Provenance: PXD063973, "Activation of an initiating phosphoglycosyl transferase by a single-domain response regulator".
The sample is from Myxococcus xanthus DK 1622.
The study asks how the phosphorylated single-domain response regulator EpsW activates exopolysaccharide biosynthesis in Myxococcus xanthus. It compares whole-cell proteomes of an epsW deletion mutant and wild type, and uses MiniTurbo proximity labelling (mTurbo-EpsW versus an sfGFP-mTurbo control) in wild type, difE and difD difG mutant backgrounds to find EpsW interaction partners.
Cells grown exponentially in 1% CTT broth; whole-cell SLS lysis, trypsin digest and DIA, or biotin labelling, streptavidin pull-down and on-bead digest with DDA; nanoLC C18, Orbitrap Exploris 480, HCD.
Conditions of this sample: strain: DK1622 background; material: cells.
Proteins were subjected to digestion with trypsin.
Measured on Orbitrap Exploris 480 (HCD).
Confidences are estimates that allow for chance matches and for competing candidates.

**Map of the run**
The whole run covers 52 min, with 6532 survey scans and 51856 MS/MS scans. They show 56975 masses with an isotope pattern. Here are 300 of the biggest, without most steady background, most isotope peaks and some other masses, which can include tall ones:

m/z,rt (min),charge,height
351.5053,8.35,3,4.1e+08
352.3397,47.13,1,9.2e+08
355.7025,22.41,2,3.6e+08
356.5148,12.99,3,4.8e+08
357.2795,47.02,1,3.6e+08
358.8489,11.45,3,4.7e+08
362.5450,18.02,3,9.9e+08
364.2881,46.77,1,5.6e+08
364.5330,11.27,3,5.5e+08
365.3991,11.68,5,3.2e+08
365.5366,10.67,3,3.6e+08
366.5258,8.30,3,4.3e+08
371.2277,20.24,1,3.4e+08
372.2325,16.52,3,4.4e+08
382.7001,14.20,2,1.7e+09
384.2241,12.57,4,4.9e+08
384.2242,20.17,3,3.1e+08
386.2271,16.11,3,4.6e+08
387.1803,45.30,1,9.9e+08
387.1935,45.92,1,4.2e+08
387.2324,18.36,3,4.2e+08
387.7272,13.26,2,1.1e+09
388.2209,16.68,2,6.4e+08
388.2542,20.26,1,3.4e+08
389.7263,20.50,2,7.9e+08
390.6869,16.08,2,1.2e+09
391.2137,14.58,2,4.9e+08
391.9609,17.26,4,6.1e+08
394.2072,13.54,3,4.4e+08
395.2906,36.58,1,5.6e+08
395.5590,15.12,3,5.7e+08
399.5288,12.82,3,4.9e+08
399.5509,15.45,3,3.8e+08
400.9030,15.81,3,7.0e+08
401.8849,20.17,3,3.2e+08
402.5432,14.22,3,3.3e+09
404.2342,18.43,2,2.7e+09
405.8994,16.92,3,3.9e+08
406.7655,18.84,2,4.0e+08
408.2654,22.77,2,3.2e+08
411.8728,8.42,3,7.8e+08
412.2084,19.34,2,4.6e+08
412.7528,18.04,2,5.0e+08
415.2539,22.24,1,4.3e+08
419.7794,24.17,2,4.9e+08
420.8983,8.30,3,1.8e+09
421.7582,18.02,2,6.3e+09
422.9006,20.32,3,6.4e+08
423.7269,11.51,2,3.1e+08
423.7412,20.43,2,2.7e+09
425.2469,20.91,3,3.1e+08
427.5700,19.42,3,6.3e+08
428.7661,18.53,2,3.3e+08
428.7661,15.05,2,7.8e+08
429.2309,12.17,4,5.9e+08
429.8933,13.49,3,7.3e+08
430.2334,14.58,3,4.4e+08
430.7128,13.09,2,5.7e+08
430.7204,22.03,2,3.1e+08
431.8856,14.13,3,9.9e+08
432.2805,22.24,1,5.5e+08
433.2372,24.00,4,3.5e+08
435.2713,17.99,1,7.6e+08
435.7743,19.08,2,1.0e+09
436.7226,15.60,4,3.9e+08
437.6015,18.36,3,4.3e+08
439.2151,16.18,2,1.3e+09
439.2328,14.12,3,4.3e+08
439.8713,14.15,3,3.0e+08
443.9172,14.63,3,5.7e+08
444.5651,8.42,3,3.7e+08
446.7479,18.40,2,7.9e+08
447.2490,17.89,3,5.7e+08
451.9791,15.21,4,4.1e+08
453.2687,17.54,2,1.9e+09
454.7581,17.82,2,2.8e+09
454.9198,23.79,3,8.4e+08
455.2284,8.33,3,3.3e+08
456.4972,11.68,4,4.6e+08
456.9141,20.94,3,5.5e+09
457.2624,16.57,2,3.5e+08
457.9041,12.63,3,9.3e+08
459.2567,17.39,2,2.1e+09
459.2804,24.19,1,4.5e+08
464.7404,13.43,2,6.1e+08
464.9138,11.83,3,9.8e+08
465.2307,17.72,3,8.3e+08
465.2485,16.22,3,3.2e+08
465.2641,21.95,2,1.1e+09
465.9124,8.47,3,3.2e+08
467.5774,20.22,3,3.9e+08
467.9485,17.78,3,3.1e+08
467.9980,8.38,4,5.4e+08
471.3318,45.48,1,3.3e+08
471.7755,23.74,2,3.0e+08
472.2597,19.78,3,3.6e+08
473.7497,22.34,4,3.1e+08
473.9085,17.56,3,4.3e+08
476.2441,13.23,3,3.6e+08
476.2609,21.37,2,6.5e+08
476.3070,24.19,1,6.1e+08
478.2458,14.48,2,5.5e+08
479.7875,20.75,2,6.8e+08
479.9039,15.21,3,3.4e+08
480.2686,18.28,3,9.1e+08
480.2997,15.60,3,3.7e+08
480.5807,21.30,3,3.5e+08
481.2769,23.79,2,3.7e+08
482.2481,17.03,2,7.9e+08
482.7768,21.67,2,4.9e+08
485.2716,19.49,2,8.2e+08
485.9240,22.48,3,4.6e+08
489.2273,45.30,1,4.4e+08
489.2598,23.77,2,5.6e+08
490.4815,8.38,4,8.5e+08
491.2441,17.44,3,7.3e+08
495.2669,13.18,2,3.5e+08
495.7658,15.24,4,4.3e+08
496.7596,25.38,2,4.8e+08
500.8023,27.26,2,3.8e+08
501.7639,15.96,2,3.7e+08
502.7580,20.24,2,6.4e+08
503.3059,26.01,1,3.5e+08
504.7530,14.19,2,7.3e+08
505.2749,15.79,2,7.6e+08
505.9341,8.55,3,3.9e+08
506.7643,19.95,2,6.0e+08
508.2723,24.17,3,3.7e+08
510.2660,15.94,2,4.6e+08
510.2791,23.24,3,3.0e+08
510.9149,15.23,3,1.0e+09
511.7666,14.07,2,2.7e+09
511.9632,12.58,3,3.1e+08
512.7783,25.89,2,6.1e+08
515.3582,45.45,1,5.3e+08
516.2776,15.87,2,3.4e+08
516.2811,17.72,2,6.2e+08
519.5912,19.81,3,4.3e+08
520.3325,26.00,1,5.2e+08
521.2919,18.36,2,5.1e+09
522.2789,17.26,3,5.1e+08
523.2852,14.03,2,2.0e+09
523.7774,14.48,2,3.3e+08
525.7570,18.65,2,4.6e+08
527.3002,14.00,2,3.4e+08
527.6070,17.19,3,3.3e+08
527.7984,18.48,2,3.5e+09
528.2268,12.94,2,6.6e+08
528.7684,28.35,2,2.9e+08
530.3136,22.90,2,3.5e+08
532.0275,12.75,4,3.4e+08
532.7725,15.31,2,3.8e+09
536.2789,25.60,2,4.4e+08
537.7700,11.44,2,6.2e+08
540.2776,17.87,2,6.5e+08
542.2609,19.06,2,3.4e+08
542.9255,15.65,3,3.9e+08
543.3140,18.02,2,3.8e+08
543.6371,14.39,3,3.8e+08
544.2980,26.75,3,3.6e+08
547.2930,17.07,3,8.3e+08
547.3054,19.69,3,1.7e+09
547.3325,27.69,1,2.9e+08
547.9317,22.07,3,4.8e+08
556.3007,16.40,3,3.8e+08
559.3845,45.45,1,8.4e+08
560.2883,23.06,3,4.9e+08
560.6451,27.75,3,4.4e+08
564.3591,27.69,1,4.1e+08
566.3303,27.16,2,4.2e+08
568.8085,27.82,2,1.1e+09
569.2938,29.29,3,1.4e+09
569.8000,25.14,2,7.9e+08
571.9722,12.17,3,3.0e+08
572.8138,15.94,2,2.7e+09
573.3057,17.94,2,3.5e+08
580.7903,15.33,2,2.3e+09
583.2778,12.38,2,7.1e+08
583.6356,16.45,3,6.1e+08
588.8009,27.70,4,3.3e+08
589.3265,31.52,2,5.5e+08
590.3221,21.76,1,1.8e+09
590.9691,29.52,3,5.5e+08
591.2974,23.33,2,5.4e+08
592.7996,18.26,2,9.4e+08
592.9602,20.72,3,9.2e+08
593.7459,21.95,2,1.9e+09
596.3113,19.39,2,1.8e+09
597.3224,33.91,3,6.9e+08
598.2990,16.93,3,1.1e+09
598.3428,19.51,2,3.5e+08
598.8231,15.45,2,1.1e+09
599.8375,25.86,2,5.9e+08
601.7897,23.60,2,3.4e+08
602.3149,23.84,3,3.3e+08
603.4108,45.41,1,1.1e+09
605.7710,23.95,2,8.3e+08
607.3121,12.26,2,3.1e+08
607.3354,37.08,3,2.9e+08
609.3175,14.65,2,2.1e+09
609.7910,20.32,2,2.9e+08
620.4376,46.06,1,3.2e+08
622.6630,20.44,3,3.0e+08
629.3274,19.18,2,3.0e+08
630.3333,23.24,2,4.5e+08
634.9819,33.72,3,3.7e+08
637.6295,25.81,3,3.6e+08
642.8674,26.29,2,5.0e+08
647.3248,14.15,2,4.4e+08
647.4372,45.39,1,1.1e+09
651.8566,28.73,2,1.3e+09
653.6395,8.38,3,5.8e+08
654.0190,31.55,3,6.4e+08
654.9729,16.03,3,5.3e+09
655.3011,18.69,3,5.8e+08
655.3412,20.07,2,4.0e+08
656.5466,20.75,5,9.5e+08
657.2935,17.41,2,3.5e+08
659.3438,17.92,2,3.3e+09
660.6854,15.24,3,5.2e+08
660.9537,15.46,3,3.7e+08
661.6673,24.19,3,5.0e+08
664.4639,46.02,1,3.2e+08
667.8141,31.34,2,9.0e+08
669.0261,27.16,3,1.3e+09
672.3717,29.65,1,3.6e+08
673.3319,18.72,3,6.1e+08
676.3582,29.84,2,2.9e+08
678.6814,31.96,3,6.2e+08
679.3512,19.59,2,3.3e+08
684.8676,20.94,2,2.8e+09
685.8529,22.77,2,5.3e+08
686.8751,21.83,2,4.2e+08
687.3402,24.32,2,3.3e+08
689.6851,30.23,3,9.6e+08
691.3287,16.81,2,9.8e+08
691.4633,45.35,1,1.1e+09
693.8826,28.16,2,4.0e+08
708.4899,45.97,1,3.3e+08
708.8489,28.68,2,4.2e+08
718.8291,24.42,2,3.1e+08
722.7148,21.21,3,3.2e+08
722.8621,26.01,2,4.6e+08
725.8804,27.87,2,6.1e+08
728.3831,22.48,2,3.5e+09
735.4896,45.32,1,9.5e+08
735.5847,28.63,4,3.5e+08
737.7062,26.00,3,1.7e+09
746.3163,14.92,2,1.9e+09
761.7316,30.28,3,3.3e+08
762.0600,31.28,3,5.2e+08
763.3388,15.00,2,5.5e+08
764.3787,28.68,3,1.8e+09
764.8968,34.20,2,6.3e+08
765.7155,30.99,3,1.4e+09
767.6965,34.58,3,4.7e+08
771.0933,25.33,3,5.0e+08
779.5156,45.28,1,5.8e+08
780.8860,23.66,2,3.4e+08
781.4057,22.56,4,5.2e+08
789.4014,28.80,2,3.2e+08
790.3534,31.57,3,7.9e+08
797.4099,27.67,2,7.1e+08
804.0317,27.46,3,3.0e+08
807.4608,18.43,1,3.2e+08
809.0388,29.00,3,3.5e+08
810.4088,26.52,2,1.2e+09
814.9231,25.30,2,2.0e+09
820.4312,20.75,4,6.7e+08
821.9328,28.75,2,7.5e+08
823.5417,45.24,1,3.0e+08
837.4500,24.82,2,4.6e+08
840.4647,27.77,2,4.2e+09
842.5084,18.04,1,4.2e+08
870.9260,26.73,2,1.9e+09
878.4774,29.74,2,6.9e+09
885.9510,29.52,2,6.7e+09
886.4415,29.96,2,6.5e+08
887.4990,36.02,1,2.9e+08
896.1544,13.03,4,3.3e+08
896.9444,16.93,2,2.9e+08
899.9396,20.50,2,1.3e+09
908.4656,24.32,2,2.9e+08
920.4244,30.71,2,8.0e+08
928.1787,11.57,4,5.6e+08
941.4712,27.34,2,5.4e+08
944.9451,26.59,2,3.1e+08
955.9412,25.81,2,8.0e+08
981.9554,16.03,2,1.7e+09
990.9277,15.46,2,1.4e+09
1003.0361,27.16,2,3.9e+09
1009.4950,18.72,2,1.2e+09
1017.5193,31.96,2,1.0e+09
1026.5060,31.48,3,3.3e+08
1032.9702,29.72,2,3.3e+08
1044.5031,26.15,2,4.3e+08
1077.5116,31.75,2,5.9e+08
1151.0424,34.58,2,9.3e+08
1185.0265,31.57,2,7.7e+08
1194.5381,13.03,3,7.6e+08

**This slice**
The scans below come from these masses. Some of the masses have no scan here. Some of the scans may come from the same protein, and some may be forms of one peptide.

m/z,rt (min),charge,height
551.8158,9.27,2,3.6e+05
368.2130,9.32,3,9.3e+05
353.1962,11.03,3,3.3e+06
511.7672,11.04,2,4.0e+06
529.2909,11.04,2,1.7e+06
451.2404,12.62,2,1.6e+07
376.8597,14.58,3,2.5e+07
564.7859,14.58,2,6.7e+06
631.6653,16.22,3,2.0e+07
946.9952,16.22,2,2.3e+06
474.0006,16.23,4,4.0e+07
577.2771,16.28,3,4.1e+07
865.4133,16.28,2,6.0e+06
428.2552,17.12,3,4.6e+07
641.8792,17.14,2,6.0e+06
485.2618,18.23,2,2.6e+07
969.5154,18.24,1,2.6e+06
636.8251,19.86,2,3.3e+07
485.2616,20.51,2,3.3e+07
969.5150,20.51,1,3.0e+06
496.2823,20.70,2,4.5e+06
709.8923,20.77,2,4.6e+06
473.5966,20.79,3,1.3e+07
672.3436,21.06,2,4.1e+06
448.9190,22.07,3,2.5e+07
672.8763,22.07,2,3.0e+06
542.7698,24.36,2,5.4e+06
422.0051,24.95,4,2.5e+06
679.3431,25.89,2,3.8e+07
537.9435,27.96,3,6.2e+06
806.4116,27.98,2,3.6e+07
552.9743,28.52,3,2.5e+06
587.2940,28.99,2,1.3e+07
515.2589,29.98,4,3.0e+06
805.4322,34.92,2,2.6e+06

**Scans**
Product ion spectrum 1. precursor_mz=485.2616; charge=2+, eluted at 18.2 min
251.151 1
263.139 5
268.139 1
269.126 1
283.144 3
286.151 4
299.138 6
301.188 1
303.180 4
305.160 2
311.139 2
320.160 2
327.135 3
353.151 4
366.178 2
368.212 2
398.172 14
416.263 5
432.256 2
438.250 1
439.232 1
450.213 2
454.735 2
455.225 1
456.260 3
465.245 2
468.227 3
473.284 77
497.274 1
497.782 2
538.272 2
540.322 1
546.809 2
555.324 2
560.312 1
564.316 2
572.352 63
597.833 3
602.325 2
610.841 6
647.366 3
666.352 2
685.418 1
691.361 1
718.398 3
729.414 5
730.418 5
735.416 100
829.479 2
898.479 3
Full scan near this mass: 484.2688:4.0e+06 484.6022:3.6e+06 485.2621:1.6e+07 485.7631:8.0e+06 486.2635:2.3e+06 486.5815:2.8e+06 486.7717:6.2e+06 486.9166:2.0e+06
Peptide call: AYYVGLQR
P(correct): 99%
From: Heat shock protein 70 family protein (MXAN_5323, Q1D1K0)
Peak labels: 303.180 [y2]; 416.263 [y3]; 473.284 [y4]; 572.352 [y5]; 735.416 [y6]; 368.212 [y6²⁺]; 898.479 [y7]; 398.172 [b3]; 286.151 [y2-NH3]; 456.260 [y4-NH3]; 555.324 [y5-NH3]; 263.139 [int(YV)]; 299.138 [int(YY-CO)]; 320.160 [int(YVG)]; 327.135 [int(YY)]

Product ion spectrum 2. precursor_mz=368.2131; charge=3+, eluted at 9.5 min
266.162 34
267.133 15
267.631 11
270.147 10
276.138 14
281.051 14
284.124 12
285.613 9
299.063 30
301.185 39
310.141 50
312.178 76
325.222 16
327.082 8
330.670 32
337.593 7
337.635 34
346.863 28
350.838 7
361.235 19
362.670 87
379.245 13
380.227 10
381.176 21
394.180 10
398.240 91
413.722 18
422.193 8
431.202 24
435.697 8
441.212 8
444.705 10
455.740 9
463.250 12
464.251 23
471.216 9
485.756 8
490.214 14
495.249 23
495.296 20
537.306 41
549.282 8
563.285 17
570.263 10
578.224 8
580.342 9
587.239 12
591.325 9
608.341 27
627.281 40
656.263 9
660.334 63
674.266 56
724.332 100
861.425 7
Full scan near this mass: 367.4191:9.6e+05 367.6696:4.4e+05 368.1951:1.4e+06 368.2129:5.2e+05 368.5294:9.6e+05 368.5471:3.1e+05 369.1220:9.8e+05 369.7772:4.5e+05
Peptide call: KVPPDAPPPGK
P(correct): 99%
From: Heat shock protein 70 family protein (MXAN_5323, Q1D1K0)
Peak labels: 301.185 [y3]; 398.240 [y4]; 495.296 [y5]; 325.222 [b3]; 537.306 [b5]; 608.341 [b6]; 380.227 [y4-H2O]; 591.325 [b6-NH3]; 580.342 [a6]
Looks chimeric with: IKHPGEM(+15.99)FK (3+, m/z 368.20): 379.245 [b3]; 570.263 [y4]; 627.281 [y5]; 724.332 [y6]

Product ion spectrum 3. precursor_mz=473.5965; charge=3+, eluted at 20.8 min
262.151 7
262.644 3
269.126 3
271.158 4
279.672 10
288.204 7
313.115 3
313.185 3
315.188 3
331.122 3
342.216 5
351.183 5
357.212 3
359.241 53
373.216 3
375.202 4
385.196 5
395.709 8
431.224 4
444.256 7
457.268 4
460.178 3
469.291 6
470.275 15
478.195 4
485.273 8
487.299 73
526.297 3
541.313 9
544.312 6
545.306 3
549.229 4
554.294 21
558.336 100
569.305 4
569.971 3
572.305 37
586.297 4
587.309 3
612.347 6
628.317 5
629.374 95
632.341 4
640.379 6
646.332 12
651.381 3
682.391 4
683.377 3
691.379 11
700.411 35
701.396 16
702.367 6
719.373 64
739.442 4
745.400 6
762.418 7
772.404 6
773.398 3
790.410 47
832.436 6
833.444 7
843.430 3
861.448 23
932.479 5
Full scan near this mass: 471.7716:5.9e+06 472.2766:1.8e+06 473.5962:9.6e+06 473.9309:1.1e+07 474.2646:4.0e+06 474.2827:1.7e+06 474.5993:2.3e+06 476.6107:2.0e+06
Peptide call: KIDGASFAAAQLAR
P(correct): 99%
From: Heat shock protein 70 family protein (MXAN_5323, Q1D1K0)
Peak labels: 359.241 [y3]; 487.299 [y4]; 558.336 [y5]; 279.672 [y5²⁺]; 629.374 [y6]; 315.188 [y6²⁺]; 700.411 [y7]; 357.212 [b3]; 485.273 [b5]; 572.305 [b6]; 719.373 [b7]; 790.410 [b8]; 395.709 [b8²⁺]; 861.448 [b9]; 431.224 [b9²⁺]; 932.479 [b10]; 342.216 [y3-NH3]; 469.291 [y4-H2O]; 470.275 [y4-NH3]; 541.313 [y5-NH3]; 271.158 [y5-NH3²⁺]; 612.347 [y6-NH3]; 683.377 [y7-NH3]; 554.294 [b6-H2O]; 351.183 [b7-H2O²⁺]; 772.404 [b8-H2O]; 843.430 [b9-H2O]; 544.312 [a6]; 691.379 [a7]; 762.418 [a8]; 313.185 [int(AQL)]; 331.122 [int(DGAS)]
Looks chimeric with: TDRPVLVVRPPAT (3+, m/z 474.28): 569.305 [b5]; 640.379 [y6]; 682.391 [b6]; 739.442 [y7]

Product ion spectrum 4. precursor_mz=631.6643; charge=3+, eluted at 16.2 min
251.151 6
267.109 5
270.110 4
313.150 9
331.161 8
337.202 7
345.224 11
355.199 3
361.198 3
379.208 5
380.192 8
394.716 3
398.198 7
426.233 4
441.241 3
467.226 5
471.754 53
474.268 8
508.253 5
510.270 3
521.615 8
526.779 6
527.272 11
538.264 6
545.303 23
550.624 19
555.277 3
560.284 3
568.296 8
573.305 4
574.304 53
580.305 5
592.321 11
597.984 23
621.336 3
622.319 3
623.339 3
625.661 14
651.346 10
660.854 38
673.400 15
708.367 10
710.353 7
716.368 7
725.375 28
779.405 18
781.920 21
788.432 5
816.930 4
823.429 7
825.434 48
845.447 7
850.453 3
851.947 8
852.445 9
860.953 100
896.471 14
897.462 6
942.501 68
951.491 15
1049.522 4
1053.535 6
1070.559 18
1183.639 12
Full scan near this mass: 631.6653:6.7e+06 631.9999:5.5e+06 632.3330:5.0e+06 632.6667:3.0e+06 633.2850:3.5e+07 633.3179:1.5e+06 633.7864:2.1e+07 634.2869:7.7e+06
Peptide call: TAASLEHLQPGDKAELGR
P(correct): 99%
From: Heat shock protein 70 family protein (MXAN_5323, Q1D1K0)
Peak labels: 345.224 [y3]; 474.268 [y4]; 545.303 [y5]; 673.400 [y6]; 337.202 [y6²⁺]; 788.432 [y7]; 394.716 [y7²⁺]; 845.447 [y8]; 942.501 [y9]; 471.754 [y9²⁺]; 1070.559 [y10]; 1183.639 [y11]; 592.321 [y11²⁺]; 660.854 [y12²⁺]; 725.375 [y13²⁺]; 781.920 [y14²⁺]; 825.434 [y15²⁺]; 550.624 [y15³⁺]; 860.953 [y16²⁺]; 574.304 [y16³⁺]; 896.471 [y17²⁺]; 597.984 [y17³⁺]; 331.161 [b4]; 710.353 [b7]; 823.429 [b8]; 951.491 [b9]; 1053.535 [y10-NH3]; 526.779 [y10-H2O²⁺]; 527.272 [y10-NH3²⁺]; 716.368 [y13-H2O²⁺]; 851.947 [y16-H2O²⁺]; 852.445 [y16-NH3²⁺]; 313.150 [b4-H2O]; 426.233 [b5-H2O]; 555.277 [b6-H2O]; 625.661 [precursor-H2O³⁺]; 251.151 [int(HL)]; 267.109 [int(EH)]; 270.110 [int(PGD)]; 379.208 [int(HLQ)]; 380.192 [int(LEH)]; 467.226 [int(SLEH)]; 508.253 [int(EHLQ)]

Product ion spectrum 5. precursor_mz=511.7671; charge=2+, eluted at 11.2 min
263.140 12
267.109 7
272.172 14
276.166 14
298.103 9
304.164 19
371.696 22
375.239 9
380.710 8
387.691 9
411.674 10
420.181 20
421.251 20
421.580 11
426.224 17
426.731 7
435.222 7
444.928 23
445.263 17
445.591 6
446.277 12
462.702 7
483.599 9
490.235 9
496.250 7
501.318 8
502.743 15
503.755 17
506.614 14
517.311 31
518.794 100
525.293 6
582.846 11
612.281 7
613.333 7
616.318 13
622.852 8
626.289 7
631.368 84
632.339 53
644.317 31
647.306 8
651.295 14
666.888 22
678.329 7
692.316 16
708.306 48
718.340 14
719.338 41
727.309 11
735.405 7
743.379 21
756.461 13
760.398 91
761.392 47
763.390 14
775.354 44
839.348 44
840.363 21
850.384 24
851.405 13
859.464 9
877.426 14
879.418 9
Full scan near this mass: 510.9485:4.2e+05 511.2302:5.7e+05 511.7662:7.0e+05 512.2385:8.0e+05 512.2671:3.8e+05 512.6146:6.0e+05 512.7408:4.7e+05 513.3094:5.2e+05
Peptide call: YVQDAAVTR
P(correct): 99%
From: Heat shock protein 70 family protein (MXAN_5323, Q1D1K0)
Peak labels: 276.166 [y2]; 375.239 [y3]; 446.277 [y4]; 517.311 [y5]; 632.339 [y6]; 760.398 [y7]; 859.464 [y8]; 263.140 [b2]; 743.379 [y7-NH3]; 371.696 [y7-H2O²⁺]

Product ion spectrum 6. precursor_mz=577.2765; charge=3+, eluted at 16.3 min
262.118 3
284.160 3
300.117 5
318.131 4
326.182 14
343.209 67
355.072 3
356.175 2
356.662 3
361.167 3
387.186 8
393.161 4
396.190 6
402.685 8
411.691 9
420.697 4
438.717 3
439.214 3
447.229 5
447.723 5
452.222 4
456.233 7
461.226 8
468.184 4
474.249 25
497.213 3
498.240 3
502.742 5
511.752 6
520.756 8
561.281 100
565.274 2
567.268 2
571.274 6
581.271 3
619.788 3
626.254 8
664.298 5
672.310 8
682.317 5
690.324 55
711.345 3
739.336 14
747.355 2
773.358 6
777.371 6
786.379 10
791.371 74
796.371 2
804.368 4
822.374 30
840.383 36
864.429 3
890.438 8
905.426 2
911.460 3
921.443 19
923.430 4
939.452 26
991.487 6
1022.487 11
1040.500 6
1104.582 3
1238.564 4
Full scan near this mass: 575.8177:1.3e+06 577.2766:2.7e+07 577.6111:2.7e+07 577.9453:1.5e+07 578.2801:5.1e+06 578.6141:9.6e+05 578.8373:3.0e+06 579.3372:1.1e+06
Peptide call: GTGGSHELTVTESMPAR
P(correct): 99%
From: Heat shock protein 70 family protein (MXAN_5323, Q1D1K0)
Peak labels: 343.209 [y3]; 474.249 [y4]; 561.281 [y5]; 690.324 [y6]; 791.371 [y7]; 396.190 [y7²⁺]; 890.438 [y8]; 991.487 [y9]; 786.379 [y15²⁺]; 497.213 [b6]; 626.254 [b7]; 739.336 [b8]; 840.383 [b9]; 420.697 [b9²⁺]; 939.452 [b10]; 1040.500 [b11]; 520.756 [b11²⁺]; 326.182 [y3-NH3]; 672.310 [y6-H2O]; 773.358 [y7-H2O]; 387.186 [y7-H2O²⁺]; 777.371 [y15-H2O²⁺]; 361.167 [b8-H2O²⁺]; 822.374 [b9-H2O]; 411.691 [b9-H2O²⁺]; 921.443 [b10-H2O]; 461.226 [b10-H2O²⁺]; 1022.487 [b11-H2O]; 511.752 [b11-H2O²⁺]; 1238.564 [b13-H2O]; 619.788 [b13-H2O²⁺]; 711.345 [a8]; 911.460 [a10]; 571.274 [precursor-H2O³⁺]; 300.117 [int(TES-H2O)]; 318.131 [int(TES)]

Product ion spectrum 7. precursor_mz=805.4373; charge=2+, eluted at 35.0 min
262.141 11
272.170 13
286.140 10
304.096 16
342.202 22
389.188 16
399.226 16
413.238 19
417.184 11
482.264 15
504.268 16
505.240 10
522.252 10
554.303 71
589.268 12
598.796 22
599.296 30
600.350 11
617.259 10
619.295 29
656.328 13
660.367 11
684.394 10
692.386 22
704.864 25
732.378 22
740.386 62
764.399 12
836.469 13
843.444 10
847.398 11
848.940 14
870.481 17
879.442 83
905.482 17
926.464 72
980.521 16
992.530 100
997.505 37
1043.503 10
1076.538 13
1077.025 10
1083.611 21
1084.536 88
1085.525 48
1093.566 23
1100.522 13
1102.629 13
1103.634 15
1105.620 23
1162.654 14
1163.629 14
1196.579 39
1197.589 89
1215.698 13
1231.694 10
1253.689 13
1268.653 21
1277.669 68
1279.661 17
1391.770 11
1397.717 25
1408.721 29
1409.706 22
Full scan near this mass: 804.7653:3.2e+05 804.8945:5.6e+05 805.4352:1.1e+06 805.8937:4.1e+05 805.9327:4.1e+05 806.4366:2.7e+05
Peptide call: LVEALSAWWPNAPR
P(correct): 90%
From: Heat shock protein 70 family protein (MXAN_5323, Q1D1K0)
Peak labels: 272.170 [y2]; 554.303 [y5]; 740.386 [y6]; 926.464 [y7]; 997.505 [y8]; 1084.536 [y9]; 1268.653 [y11]; 1397.717 [y12]; 342.202 [b3]; 413.238 [b4]; 684.394 [b7]; 870.481 [b8]

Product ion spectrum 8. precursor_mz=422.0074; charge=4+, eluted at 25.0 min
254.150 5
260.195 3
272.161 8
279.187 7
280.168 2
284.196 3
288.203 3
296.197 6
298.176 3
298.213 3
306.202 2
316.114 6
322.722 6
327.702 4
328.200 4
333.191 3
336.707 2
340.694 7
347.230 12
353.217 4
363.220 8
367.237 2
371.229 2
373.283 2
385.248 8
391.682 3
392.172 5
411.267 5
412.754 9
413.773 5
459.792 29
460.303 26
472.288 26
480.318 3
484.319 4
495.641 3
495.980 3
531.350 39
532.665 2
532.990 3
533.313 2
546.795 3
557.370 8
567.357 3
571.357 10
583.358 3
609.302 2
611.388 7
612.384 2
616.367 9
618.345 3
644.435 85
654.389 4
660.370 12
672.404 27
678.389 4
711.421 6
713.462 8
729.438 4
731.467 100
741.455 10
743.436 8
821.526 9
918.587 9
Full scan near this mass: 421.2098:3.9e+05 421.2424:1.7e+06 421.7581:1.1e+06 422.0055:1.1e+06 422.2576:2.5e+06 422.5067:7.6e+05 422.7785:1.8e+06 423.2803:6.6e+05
Peptide call: AEDLKPLPPIHTLLK
P(correct): 65%
From: Heat shock protein 70 family protein (MXAN_5323, Q1D1K0), if the peptide is right
Peak labels: 260.195 [y2]; 373.283 [y3]; 611.388 [y5]; 306.202 [y5²⁺]; 821.526 [y7]; 411.267 [y7²⁺]; 918.587 [y8]; 459.792 [y8²⁺]; 495.641 [y13³⁺]; 316.114 [b3]

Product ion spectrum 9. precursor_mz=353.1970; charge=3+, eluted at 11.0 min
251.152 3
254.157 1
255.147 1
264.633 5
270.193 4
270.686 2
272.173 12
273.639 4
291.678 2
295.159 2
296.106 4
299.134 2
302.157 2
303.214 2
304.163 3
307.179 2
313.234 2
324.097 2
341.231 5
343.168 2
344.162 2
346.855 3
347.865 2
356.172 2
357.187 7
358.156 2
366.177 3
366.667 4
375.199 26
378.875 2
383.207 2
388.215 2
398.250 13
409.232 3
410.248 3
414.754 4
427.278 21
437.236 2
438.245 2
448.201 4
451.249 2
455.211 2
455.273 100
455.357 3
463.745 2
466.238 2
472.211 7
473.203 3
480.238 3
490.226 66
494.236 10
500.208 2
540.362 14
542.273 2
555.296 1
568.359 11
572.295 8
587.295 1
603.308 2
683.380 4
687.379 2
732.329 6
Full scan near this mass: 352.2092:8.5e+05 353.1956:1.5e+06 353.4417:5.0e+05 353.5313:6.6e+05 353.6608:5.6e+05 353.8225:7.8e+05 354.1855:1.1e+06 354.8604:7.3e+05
Peptide call: RIAGGLDEAR
P(correct): 99%
From: Heat shock protein 70 family protein (MXAN_5323, Q1D1K0)
Peak labels: 375.199 [y3]; 490.226 [y4]; 603.308 [y5]; 302.157 [y5²⁺]; 451.249 [y9²⁺]; 270.193 [b2]; 341.231 [b3]; 398.250 [b4]; 455.273 [b5]; 568.359 [b6]; 683.380 [b7]; 357.187 [y3-H2O]; 472.211 [y4-H2O]; 473.203 [y4-NH3]; 438.245 [b5-NH3]; 313.234 [a3]; 427.278 [a5]; 540.362 [a6]

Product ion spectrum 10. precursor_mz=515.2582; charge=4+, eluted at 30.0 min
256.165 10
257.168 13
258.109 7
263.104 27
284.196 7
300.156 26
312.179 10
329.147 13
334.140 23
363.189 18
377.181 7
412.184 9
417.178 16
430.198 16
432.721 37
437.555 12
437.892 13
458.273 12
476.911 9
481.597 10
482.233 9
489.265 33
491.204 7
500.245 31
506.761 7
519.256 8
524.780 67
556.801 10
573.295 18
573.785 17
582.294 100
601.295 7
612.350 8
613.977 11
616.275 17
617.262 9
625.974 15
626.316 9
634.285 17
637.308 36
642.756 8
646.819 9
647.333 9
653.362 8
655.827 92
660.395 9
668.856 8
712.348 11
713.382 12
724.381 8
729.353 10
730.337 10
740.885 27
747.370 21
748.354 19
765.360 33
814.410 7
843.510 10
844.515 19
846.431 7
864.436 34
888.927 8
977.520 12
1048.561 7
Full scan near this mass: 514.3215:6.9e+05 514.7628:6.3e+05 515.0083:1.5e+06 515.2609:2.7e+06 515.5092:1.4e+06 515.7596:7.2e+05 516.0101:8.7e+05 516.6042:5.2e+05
Peptide call: AEQTFGLFDALVQHHTDK isolated at M+1
P(correct): 99%
From: Heat shock protein 70 family protein (MXAN_5323, Q1D1K0)
Peak labels: 363.189 [y3]; 500.245 [y4]; 637.308 [y5]; 765.360 [y6]; 864.436 [y7]; 432.721 [y7²⁺]; 977.520 [y8]; 489.265 [y8²⁺]; 1048.561 [y9]; 524.780 [y9²⁺]; 582.294 [y10²⁺]; 655.827 [y11²⁺]; 437.555 [y11³⁺]; 740.885 [y13²⁺]; 814.410 [y14²⁺]; 329.147 [b3]; 430.198 [b4]; 634.285 [b6]; 747.370 [b7]; 482.233 [y4-H2O]; 846.431 [y7-H2O]; 573.295 [y10-H2O²⁺]; 573.785 [y10-NH3²⁺]; 646.819 [y11-H2O²⁺]; 412.184 [b4-H2O]; 616.275 [b6-H2O]; 617.262 [b6-NH3]; 729.353 [b7-H2O]; 730.337 [b7-NH3]; 258.109 [int(EQ)]; 263.104 [int(FD)]; 284.196 [int(ALV)]; 300.156 [int(DAL)]; 334.140 [int(FDA)]; 377.181 [int(QTF)]; 491.204 [int(HHTD)]; 437.892 [y11³⁺ iso1]

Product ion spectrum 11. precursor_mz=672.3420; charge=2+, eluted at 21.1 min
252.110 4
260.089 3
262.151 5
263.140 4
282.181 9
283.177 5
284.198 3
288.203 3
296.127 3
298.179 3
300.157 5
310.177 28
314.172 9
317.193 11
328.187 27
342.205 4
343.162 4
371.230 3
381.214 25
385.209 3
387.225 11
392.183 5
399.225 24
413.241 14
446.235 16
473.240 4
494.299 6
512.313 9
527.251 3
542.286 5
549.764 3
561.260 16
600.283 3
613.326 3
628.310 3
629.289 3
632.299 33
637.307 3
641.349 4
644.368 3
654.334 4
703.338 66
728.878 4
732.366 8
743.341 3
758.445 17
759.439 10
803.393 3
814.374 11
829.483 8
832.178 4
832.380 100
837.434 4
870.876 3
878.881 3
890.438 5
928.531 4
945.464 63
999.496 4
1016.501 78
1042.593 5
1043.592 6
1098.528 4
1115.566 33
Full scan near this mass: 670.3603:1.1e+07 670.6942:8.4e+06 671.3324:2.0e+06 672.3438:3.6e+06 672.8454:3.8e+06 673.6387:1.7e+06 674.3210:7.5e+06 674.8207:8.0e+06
Peptide call: EVVALEAADEARA
P(correct): 99%
From: Heat shock protein 70 family protein (MXAN_5323, Q1D1K0)
Peak labels: 317.193 [y3]; 446.235 [y4]; 561.260 [y5]; 632.299 [y6]; 703.338 [y7]; 832.380 [y8]; 945.464 [y9]; 473.240 [y9²⁺]; 1016.501 [y10]; 1115.566 [y11]; 328.187 [b3]; 399.225 [b4]; 512.313 [b5]; 641.349 [b6]; 1098.528 [b11]; 343.162 [y7-H2O²⁺]; 814.374 [y8-H2O]; 310.177 [b3-H2O]; 381.214 [b4-H2O]; 494.299 [b5-H2O]; 371.230 [a4]; 284.198 [int(VAL)]; 314.172 [int(ALE)]; 385.209 [int(ALEA)]; 413.241 [int(VALE)]

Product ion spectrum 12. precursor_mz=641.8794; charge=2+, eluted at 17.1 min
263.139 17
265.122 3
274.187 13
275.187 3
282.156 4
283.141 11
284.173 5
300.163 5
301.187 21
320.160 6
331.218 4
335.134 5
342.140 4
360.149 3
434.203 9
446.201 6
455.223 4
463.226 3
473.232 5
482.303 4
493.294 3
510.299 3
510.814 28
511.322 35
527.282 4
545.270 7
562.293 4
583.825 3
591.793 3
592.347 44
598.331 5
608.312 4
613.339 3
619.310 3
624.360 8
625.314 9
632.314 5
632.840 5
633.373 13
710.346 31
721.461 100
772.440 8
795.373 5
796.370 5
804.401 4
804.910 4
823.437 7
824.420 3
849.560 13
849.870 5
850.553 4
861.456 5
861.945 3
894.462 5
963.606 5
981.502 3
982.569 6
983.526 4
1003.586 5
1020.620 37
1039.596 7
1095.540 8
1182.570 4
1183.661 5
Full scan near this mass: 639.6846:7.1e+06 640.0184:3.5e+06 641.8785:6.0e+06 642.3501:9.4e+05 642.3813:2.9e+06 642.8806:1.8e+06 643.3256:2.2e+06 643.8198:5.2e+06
Peptide call: VYGNKPLPIGPK
P(correct): 99%
From: Heat shock protein 70 family protein (MXAN_5323, Q1D1K0)
Peak labels: 301.187 [y3]; 511.322 [y5]; 721.461 [y7]; 849.560 [y8]; 963.606 [y9]; 482.303 [y9²⁺]; 1020.620 [y10]; 510.814 [y10²⁺]; 592.347 [y11²⁺]; 263.139 [b2]; 320.160 [b3]; 434.203 [b4]; 562.293 [b5]; 772.440 [b7]; 982.569 [b9]; 1039.596 [b10]; 1003.586 [y10-NH3]; 583.825 [y11-NH3²⁺]; 545.270 [b5-NH3]; 633.373 [precursor-NH3²⁺]; 335.134 [int(YGN)]

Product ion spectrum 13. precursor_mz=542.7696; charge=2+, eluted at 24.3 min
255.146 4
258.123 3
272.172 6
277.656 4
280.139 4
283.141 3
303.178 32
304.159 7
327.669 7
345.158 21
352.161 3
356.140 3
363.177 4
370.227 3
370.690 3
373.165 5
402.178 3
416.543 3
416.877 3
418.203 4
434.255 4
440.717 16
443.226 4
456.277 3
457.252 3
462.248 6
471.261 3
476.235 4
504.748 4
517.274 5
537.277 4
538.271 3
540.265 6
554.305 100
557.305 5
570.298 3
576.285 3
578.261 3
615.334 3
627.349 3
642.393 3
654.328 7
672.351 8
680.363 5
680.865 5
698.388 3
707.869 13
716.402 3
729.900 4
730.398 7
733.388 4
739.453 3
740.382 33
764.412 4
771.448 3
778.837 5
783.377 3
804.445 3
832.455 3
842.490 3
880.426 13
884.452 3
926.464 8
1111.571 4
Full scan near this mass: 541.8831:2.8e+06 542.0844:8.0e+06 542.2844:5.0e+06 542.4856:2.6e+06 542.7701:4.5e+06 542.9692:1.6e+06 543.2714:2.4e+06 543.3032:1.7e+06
Compared with scan 7, this peptide measures about 525.34 Da lighter. Recurring here: scan 7's y2, y5, y6 and y7.
Peptide call: SAWWPNAPR
P(correct): 99%
From: Heat shock protein 70 family protein (MXAN_5323, Q1D1K0)
Peak labels: 272.172 [y2]; 457.252 [y4]; 554.305 [y5]; 277.656 [y5²⁺]; 740.382 [y6]; 926.464 [y7]; 345.158 [b3]; 255.146 [y2-NH3]; 537.277 [y5-NH3]; 258.123 [int(AW)]; 283.141 [int(PNA)]; 373.165 [int(WW)]

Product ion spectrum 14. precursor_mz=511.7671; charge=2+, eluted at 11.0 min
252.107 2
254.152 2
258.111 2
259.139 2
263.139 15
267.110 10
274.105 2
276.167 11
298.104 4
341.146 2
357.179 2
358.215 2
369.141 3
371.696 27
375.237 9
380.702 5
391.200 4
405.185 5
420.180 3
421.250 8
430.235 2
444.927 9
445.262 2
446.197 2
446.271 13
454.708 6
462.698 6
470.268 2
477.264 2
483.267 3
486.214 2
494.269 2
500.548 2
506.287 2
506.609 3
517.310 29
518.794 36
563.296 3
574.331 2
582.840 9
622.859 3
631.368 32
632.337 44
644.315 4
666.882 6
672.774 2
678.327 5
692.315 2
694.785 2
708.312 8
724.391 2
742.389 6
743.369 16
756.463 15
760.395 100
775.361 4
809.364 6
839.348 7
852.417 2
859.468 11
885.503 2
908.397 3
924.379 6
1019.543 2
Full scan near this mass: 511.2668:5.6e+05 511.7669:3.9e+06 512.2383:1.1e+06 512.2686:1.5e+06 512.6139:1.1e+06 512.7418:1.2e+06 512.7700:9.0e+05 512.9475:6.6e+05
Same precursor as scan 5 and at about the same time. Shared peaks include scan 5's b2, y2, y3, y4, y5, y6, y7 and y8.
Peptide call: YVQDAAVTR
P(correct): 99%
From: Heat shock protein 70 family protein (MXAN_5323, Q1D1K0)
Peak labels: 276.167 [y2]; 375.237 [y3]; 446.271 [y4]; 517.310 [y5]; 632.337 [y6]; 760.395 [y7]; 380.702 [y7²⁺]; 859.468 [y8]; 430.235 [y8²⁺]; 263.139 [b2]; 391.200 [b3]; 259.139 [y2-NH3]; 742.389 [y7-H2O]; 743.369 [y7-NH3]; 371.696 [y7-H2O²⁺]; 357.179 [int(DAAV)]

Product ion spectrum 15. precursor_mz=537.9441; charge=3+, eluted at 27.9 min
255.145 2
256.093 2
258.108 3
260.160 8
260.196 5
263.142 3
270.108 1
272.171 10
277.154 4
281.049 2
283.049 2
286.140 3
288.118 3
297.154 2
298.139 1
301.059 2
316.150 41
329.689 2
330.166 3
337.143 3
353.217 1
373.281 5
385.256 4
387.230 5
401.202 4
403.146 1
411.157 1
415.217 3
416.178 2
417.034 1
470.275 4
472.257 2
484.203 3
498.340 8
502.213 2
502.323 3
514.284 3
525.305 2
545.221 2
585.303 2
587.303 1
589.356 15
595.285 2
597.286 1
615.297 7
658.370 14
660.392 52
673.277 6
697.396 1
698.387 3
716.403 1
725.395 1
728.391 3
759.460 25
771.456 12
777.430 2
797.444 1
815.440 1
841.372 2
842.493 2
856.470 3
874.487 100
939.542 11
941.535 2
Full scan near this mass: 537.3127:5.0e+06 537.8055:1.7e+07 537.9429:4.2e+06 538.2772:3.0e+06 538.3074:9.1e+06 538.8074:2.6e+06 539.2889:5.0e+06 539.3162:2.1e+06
Peptide call: AADSAEQPALC(+57.02)LIPR
P(correct): 99%
From: Heat shock protein 70 family protein (MXAN_5323, Q1D1K0)
Peak labels: 272.171 [y2]; 385.256 [y3]; 498.340 [y4]; 658.370 [y5]; 329.689 [y5²⁺]; 771.456 [y6]; 842.493 [y7]; 939.542 [y8]; 470.275 [y8²⁺]; 258.108 [b3]; 416.178 [b5]; 545.221 [b6]; 673.277 [b7]; 841.372 [b9]; 255.145 [y2-NH3]
Looks chimeric with: SLDVASELLK (2+, m/z 537.81): 260.196 [y2]; 316.150 [b3]; 373.281 [y3]; 415.217 [b4]; 502.323 [y4]; 589.356 [y5]; 660.392 [y6]; 759.460 [y7]; 874.487 [y8]

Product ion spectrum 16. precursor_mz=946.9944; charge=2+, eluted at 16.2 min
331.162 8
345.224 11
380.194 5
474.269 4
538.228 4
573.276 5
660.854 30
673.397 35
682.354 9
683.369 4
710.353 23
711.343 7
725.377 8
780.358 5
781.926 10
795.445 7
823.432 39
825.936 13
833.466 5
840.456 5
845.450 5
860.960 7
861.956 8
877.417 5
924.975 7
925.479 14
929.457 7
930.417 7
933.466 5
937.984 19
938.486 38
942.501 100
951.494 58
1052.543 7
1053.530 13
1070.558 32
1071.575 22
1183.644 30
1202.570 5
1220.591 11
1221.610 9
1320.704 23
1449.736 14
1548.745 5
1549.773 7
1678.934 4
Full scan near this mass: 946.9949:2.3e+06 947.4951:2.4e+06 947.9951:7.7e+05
Same neutral mass as scan 4, at another charge and at about the same time. Recurring here: that scan's y8, y9, y10, y11, y12²⁺, y13²⁺, y14²⁺ and y16²⁺.
Peptide call: TAASLEHLQPGDKAELGR
P(correct): 99%
From: Heat shock protein 70 family protein (MXAN_5323, Q1D1K0)
Peak labels: 345.224 [y3]; 474.269 [y4]; 673.397 [y6]; 845.450 [y8]; 942.501 [y9]; 1070.558 [y10]; 1183.644 [y11]; 1320.704 [y12]; 660.854 [y12²⁺]; 1449.736 [y13]; 725.377 [y13²⁺]; 781.926 [y14²⁺]; 860.960 [y16²⁺]; 331.162 [b4]; 710.353 [b7]; 823.432 [b8]; 951.494 [b9]; 1220.591 [b12]; 925.479 [y9-NH3]; 1052.543 [y10-H2O]; 1053.530 [y10-NH3]; 1202.570 [b12-H2O]; 682.354 [a7]; 937.984 [precursor-H2O²⁺]; 938.486 [precursor-NH3²⁺]; 380.194 [int(LEH)]

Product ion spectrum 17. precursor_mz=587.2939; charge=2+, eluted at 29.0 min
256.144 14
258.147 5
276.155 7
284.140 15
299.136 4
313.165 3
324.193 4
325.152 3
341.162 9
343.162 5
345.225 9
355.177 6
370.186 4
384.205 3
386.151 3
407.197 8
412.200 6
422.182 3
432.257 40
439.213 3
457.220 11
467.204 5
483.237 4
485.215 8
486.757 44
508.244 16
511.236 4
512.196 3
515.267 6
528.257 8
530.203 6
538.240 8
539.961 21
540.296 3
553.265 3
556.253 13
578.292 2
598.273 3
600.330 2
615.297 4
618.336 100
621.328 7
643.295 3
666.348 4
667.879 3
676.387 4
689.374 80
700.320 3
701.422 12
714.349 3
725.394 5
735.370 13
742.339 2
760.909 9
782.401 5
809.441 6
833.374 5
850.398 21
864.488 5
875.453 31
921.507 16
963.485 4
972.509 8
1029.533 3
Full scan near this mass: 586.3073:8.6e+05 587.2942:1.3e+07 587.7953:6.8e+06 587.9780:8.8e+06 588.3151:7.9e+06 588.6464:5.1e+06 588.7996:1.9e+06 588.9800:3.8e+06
Peptide call: SGGPWAWSLGR
P(correct): 99%
From: Heat shock protein 70 family protein (MXAN_5323, Q1D1K0)
Peak labels: 345.225 [y3]; 432.257 [y4]; 618.336 [y5]; 689.374 [y6]; 875.453 [y7]; 972.509 [y8]; 486.757 [y8²⁺]; 1029.533 [y9]; 515.267 [y9²⁺]; 299.136 [b4]; 485.215 [b5]; 556.253 [b6]; 742.339 [b7]; 600.330 [y5-H2O]; 467.204 [b5-H2O]; 538.240 [b6-H2O]; 457.220 [a5]; 528.257 [a6]; 578.292 [precursor-H2O²⁺]; 256.144 [int(PW-CO)]; 258.147 [int(SLG)]; 284.140 [int(PW)]; 341.162 [int(GPW)]; 355.177 [int(PWA)]; 412.200 [int(GPWA)]

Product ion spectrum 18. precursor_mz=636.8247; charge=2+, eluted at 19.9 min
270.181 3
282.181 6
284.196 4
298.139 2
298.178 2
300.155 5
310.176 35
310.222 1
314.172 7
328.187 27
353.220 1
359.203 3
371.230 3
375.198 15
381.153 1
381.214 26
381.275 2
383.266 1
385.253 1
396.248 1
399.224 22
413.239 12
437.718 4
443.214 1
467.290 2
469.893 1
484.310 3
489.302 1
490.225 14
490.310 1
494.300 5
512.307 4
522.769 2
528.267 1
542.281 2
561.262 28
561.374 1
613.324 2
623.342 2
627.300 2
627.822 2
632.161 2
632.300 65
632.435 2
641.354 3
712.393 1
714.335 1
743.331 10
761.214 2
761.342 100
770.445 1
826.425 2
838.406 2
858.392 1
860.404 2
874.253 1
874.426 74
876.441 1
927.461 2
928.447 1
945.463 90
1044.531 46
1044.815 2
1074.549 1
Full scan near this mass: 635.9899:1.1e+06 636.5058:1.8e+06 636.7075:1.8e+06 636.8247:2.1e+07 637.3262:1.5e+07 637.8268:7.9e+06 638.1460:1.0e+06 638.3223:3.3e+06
Compared with scan 11, this peptide measures about 71.03 Da lighter. Shared peaks include that scan's b3, b4, b5 and b6. Shifted by that mass: that scan's y4 to 375.198 (y3 here), y5 to 490.225 (y4 here), y6 to 561.262 (y5 here), y7 to 632.300 (y6 here), y8 to 761.342 (y7 here).
Peptide call: EVVALEAADEAR
P(correct): 99%
From: Heat shock protein 70 family protein (MXAN_5323, Q1D1K0)
Peak labels: 375.198 [y3]; 490.225 [y4]; 561.262 [y5]; 632.300 [y6]; 761.342 [y7]; 874.426 [y8]; 437.718 [y8²⁺]; 945.463 [y9]; 1044.531 [y10]; 522.769 [y10²⁺]; 328.187 [b3]; 399.224 [b4]; 512.307 [b5]; 641.354 [b6]; 712.393 [b7]; 743.331 [y7-H2O]; 927.461 [y9-H2O]; 310.176 [b3-H2O]; 381.214 [b4-H2O]; 494.300 [b5-H2O]; 623.342 [b6-H2O]; 371.230 [a4]; 484.310 [a5]; 627.822 [precursor-H2O²⁺]; 270.181 [int(VVA)]; 284.196 [int(VAL)]; 314.172 [int(ALE)]; 383.266 [int(VVAL)]; 413.239 [int(VALE)]

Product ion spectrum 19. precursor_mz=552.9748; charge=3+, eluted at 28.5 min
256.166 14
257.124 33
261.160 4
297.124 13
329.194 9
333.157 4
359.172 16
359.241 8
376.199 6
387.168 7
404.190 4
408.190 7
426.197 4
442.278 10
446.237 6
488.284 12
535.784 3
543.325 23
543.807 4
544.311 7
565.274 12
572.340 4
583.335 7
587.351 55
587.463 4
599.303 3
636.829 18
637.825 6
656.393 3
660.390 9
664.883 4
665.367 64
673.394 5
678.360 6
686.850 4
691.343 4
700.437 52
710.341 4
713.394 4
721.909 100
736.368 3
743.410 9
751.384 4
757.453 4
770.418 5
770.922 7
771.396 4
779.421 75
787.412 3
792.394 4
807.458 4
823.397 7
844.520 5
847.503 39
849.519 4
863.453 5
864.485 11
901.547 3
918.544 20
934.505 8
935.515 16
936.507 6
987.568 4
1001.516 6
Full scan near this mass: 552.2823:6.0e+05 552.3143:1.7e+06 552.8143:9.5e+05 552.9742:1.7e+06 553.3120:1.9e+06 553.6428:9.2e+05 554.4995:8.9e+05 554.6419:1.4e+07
Peptide call: VDLGERPFSLTLGRP
P(correct): 99%
From: Heat shock protein 70 family protein (MXAN_5323, Q1D1K0)
Peak labels: 329.194 [y3]; 442.278 [y4]; 543.325 [y5]; 987.568 [y9]; 572.340 [y10²⁺]; 665.367 [y12²⁺]; 721.909 [y13²⁺]; 779.421 [y14²⁺]; 1001.516 [b9]; 713.394 [y13-NH3²⁺]; 770.418 [y14-H2O²⁺]; 770.922 [y14-NH3²⁺]

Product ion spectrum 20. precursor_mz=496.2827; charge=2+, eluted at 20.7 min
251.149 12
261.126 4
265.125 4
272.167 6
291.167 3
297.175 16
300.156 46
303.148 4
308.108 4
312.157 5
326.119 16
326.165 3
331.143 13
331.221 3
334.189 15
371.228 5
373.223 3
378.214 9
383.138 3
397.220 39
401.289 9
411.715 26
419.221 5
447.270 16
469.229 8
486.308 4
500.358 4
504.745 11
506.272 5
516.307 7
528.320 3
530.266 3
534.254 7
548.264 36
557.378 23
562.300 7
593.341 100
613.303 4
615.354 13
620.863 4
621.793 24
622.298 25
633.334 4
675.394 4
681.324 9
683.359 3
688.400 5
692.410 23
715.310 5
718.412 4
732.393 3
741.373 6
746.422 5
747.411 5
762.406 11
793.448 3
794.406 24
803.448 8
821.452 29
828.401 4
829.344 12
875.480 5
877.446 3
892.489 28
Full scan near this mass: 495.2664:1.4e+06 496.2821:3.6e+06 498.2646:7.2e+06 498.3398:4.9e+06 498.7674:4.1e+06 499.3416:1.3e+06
Peptide call: VAEVPVHLQ
P(correct): 99%
From: Heat shock protein 70 family protein (MXAN_5323, Q1D1K0)
Peak labels: 397.220 [y3]; 593.341 [y5]; 297.175 [y5²⁺]; 692.410 [y6]; 821.452 [y7]; 892.489 [y8]; 300.156 [b3]; 803.448 [y7-H2O]; 334.189 [int(PVH)]; 447.270 [int(PVHL)]

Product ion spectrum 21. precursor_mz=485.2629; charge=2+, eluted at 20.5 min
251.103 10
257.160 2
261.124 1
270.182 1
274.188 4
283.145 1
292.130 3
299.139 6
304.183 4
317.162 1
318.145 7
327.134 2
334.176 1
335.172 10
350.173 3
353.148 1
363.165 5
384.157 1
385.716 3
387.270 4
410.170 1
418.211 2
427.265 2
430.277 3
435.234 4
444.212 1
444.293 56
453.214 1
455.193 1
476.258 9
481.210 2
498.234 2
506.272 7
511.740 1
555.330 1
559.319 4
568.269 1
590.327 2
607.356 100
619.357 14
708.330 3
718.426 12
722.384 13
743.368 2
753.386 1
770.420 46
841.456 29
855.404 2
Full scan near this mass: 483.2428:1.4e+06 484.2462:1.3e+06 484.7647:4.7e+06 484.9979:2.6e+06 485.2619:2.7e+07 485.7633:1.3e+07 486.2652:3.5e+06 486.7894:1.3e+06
Peptide call: GAAYYGLVR
P(correct): 99%
From: Heat shock protein 70 family protein (MXAN_5323, Q1D1K0)
Peak labels: 274.188 [y2]; 387.270 [y3]; 444.293 [y4]; 607.356 [y5]; 304.183 [y5²⁺]; 770.420 [y6]; 385.716 [y6²⁺]; 841.456 [y7]; 363.165 [b4]; 257.160 [y2-NH3]; 427.265 [y4-NH3]; 590.327 [y5-NH3]; 753.386 [y6-NH3]; 335.172 [a4]; 476.258 [precursor-H2O²⁺]; 270.182 [int(GLV)]; 299.139 [int(YY-CO)]; 327.134 [int(YY)]; 334.176 [int(YGL)]; 384.157 [int(YYG)]; 455.193 [int(AYYG)]

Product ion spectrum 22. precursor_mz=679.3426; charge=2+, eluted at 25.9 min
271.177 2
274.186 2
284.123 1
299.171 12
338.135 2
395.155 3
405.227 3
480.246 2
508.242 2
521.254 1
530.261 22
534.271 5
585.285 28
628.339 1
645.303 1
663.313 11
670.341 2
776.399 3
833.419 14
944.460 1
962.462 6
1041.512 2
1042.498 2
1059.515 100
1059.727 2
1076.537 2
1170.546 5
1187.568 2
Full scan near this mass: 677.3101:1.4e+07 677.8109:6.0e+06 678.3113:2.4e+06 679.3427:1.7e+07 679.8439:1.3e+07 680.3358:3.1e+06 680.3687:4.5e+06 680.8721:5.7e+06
Peptide call: GIQPEGLEEMVR
P(correct): 99%
From: Heat shock protein 70 family protein (MXAN_5323, Q1D1K0)
Peak labels: 274.186 [y2]; 405.227 [y3]; 534.271 [y4]; 663.313 [y5]; 776.399 [y6]; 833.419 [y7]; 962.462 [y8]; 1059.515 [y9]; 530.261 [y9²⁺]; 1187.568 [y10]; 299.171 [b3]; 645.303 [y5-H2O]; 1041.512 [y9-H2O]; 521.254 [y9-H2O²⁺]; 1170.546 [y10-NH3]; 585.285 [y10-H2O²⁺]; 508.242 [b5-NH3]; 271.177 [a3]; 670.341 [precursor-H2O²⁺]; 284.123 [int(PEG)]

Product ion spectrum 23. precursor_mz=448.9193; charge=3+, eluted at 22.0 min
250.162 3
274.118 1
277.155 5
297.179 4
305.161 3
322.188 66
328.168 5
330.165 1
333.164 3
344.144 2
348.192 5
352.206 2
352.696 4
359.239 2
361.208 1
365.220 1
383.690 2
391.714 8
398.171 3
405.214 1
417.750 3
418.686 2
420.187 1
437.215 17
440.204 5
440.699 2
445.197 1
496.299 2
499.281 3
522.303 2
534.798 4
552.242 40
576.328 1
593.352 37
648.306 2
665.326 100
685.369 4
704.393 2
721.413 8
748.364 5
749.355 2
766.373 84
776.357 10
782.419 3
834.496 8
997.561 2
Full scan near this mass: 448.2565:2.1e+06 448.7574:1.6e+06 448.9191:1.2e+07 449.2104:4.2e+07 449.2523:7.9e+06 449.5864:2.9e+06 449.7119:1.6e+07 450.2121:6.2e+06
Peptide call: LYAYLQPHLAR
P(correct): 99%
From: Heat shock protein 70 family protein (MXAN_5323, Q1D1K0)
Peak labels: 359.239 [y3]; 496.299 [y4]; 593.352 [y5]; 297.179 [y5²⁺]; 721.413 [y6]; 361.208 [y6²⁺]; 834.496 [y7]; 417.750 [y7²⁺]; 997.561 [y8]; 499.281 [y8²⁺]; 534.798 [y9²⁺]; 277.155 [b2]; 348.192 [b3]; 576.328 [y5-NH3]; 704.393 [y6-NH3]; 352.696 [y6-NH3²⁺]

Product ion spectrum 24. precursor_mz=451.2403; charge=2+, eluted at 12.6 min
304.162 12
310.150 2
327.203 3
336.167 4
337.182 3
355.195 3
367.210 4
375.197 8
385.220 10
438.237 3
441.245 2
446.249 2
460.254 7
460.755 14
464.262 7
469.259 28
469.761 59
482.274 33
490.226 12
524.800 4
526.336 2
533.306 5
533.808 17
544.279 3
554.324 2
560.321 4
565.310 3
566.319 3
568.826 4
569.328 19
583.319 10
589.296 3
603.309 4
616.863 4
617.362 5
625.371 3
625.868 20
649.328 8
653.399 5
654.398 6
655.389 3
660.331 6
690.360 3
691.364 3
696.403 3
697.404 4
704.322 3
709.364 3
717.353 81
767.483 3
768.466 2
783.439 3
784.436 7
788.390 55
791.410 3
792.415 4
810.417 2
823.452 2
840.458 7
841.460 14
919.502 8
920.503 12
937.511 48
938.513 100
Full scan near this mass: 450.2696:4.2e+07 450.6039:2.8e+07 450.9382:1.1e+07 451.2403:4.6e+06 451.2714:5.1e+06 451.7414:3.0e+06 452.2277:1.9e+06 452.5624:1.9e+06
Relative to scan 9, the neutral mass is about 156.10 Da lighter. Recurring here: scan 9's y3, y4 and y5.
Peptide call: IAGGLDEAR
P(correct): 99%
From: Heat shock protein 70 family protein (MXAN_5323, Q1D1K0)
Peak labels: 375.197 [y3]; 490.226 [y4]; 603.309 [y5]; 660.331 [y6]; 717.353 [y7]; 788.390 [y8]

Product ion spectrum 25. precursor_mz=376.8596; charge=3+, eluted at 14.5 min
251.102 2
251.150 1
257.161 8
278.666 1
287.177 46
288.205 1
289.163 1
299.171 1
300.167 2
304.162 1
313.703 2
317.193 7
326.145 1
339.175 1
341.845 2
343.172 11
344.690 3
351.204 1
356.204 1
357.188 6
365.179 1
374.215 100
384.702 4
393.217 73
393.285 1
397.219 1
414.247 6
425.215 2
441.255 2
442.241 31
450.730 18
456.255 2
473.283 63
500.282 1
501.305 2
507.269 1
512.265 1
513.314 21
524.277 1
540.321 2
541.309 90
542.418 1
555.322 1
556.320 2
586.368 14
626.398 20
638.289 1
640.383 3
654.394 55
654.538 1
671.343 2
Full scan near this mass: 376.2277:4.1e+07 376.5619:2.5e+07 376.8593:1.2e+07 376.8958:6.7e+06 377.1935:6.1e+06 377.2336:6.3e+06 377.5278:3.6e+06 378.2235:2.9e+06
Peptide call: DLDPDLRER
P(correct): 99%
From: Heat shock protein 70 family protein (MXAN_5323, Q1D1K0)
Peak labels: 304.162 [y2]; 287.177 [y4²⁺]; 344.690 [y5²⁺]; 393.217 [y6²⁺]; 450.730 [y7²⁺]; 507.269 [y8²⁺]; 556.320 [y4-NH3]; 278.666 [y4-NH3²⁺]; 671.343 [y5-NH3]; 384.702 [y6-NH3²⁺]
Looks chimeric with: ARDVVIVGAAR (3+, m/z 376.23): 317.193 [y3]; 343.172 [b3]; 374.215 [y4]; 442.241 [b4]; 473.283 [y5]; 541.309 [b5]; 586.368 [y6]; 654.394 [b6]

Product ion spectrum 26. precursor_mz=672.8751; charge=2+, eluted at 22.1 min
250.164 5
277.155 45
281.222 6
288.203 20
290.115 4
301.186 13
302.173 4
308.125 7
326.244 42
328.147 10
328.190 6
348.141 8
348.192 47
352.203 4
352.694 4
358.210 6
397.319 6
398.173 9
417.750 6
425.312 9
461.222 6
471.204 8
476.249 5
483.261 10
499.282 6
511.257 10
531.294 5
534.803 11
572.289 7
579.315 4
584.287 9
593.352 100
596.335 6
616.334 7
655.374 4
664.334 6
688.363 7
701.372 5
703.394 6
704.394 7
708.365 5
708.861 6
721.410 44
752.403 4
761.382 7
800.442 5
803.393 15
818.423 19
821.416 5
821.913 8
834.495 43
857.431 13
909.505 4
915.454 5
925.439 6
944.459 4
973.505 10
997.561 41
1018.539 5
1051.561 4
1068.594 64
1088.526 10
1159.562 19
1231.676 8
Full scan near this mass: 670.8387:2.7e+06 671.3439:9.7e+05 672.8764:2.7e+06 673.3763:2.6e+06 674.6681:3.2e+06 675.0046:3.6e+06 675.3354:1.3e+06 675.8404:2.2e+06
The same neutral mass as scan 23, at another charge and at about the same time. The peaks in common include scan 23's b3, y5, y6, y7, y7²⁺, y8, y8²⁺ and y9²⁺.
Peptide call: LYAYLQPHLAR
P(correct): 99%
From: Heat shock protein 70 family protein (MXAN_5323, Q1D1K0)
Peak labels: 593.352 [y5]; 721.410 [y6]; 834.495 [y7]; 417.750 [y7²⁺]; 997.561 [y8]; 499.282 [y8²⁺]; 1068.594 [y9]; 534.803 [y9²⁺]; 616.334 [y10²⁺]; 277.155 [b2]; 348.192 [b3]; 511.257 [b4]; 752.403 [b6]; 352.694 [y6-NH3²⁺]; 1051.561 [y9-NH3]; 483.261 [a4]; 398.173 [int(YAY)]; 476.249 [int(AYLQ)]

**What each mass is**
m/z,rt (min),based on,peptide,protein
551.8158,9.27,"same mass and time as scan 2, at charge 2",KVPPDAPPPGK,Heat shock protein 70 family protein (Q1D1K0)
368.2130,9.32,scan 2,KVPPDAPPPGK,Heat shock protein 70 family protein (Q1D1K0)
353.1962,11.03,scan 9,RIAGGLDEAR,Heat shock protein 70 family protein (Q1D1K0)
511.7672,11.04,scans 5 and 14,YVQDAAVTR,Heat shock protein 70 family protein (Q1D1K0)
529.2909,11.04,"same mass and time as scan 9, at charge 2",RIAGGLDEAR,Heat shock protein 70 family protein (Q1D1K0)
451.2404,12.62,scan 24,IAGGLDEAR,Heat shock protein 70 family protein (Q1D1K0)
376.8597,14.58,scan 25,DLDPDLRER,Heat shock protein 70 family protein (Q1D1K0)
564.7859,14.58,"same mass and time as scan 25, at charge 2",DLDPDLRER,Heat shock protein 70 family protein (Q1D1K0)
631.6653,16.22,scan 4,TAASLEHLQPGDKAELGR,Heat shock protein 70 family protein (Q1D1K0)
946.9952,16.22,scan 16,TAASLEHLQPGDKAELGR,Heat shock protein 70 family protein (Q1D1K0)
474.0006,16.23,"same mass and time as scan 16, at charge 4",TAASLEHLQPGDKAELGR,Heat shock protein 70 family protein (Q1D1K0)
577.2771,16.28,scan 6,GTGGSHELTVTESMPAR,Heat shock protein 70 family protein (Q1D1K0)
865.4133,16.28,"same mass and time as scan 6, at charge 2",GTGGSHELTVTESMPAR,Heat shock protein 70 family protein (Q1D1K0)
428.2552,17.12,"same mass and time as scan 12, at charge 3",VYGNKPLPIGPK,Heat shock protein 70 family protein (Q1D1K0)
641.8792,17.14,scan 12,VYGNKPLPIGPK,Heat shock protein 70 family protein (Q1D1K0)
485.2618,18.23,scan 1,AYYVGLQR,Heat shock protein 70 family protein (Q1D1K0)
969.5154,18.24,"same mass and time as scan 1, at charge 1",AYYVGLQR,Heat shock protein 70 family protein (Q1D1K0)
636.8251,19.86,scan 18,EVVALEAADEAR,Heat shock protein 70 family protein (Q1D1K0)
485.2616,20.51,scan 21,GAAYYGLVR,Heat shock protein 70 family protein (Q1D1K0)
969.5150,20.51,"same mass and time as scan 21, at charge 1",GAAYYGLVR,Heat shock protein 70 family protein (Q1D1K0)
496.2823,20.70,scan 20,VAEVPVHLQ,Heat shock protein 70 family protein (Q1D1K0)
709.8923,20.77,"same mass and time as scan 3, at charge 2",KIDGASFAAAQLAR,Heat shock protein 70 family protein (Q1D1K0)
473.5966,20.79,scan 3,KIDGASFAAAQLAR,Heat shock protein 70 family protein (Q1D1K0)
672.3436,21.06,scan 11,EVVALEAADEARA,Heat shock protein 70 family protein (Q1D1K0)
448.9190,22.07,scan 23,LYAYLQPHLAR,Heat shock protein 70 family protein (Q1D1K0)
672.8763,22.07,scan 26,LYAYLQPHLAR,Heat shock protein 70 family protein (Q1D1K0)
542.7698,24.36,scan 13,SAWWPNAPR,Heat shock protein 70 family protein (Q1D1K0)
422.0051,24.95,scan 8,AEDLKPLPPIHTLLK (uncertain),"Heat shock protein 70 family protein (Q1D1K0), if the peptide is right"
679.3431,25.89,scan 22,GIQPEGLEEMVR,Heat shock protein 70 family protein (Q1D1K0)
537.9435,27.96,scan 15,AADSAEQPALC(+57.02)LIPR,Heat shock protein 70 family protein (Q1D1K0)
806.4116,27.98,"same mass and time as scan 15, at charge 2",AADSAEQPALC(+57.02)LIPR,Heat shock protein 70 family protein (Q1D1K0)
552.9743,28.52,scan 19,VDLGERPFSLTLGRP,Heat shock protein 70 family protein (Q1D1K0)
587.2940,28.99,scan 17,SGGPWAWSLGR,Heat shock protein 70 family protein (Q1D1K0)
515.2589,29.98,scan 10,AEQTFGLFDALVQHHTDK isolated at M+1,Heat shock protein 70 family protein (Q1D1K0)
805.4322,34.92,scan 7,LVEALSAWWPNAPR,Heat shock protein 70 family protein (Q1D1K0)

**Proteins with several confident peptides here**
- Scans 1, 2, 3, 4, 5, 6, 7, 9, 10, 11, 12, 13, 14, 15, 16, 17, 18, 19, 20, 21, 22, 23, 24, 25 and 26: 22 peptides of Heat shock protein 70 family protein (MXAN_5323, Q1D1K0). These scans cover residues 361-369, 418-431, 447-455, 469-491, 499-513, 556-564, 594-610, 621-632, 701-718, 730-739, 743-764, 767-796, 808-818, 852-865, 873-881 and 901-913 of its 925 residues. Scan 8 may belong here too.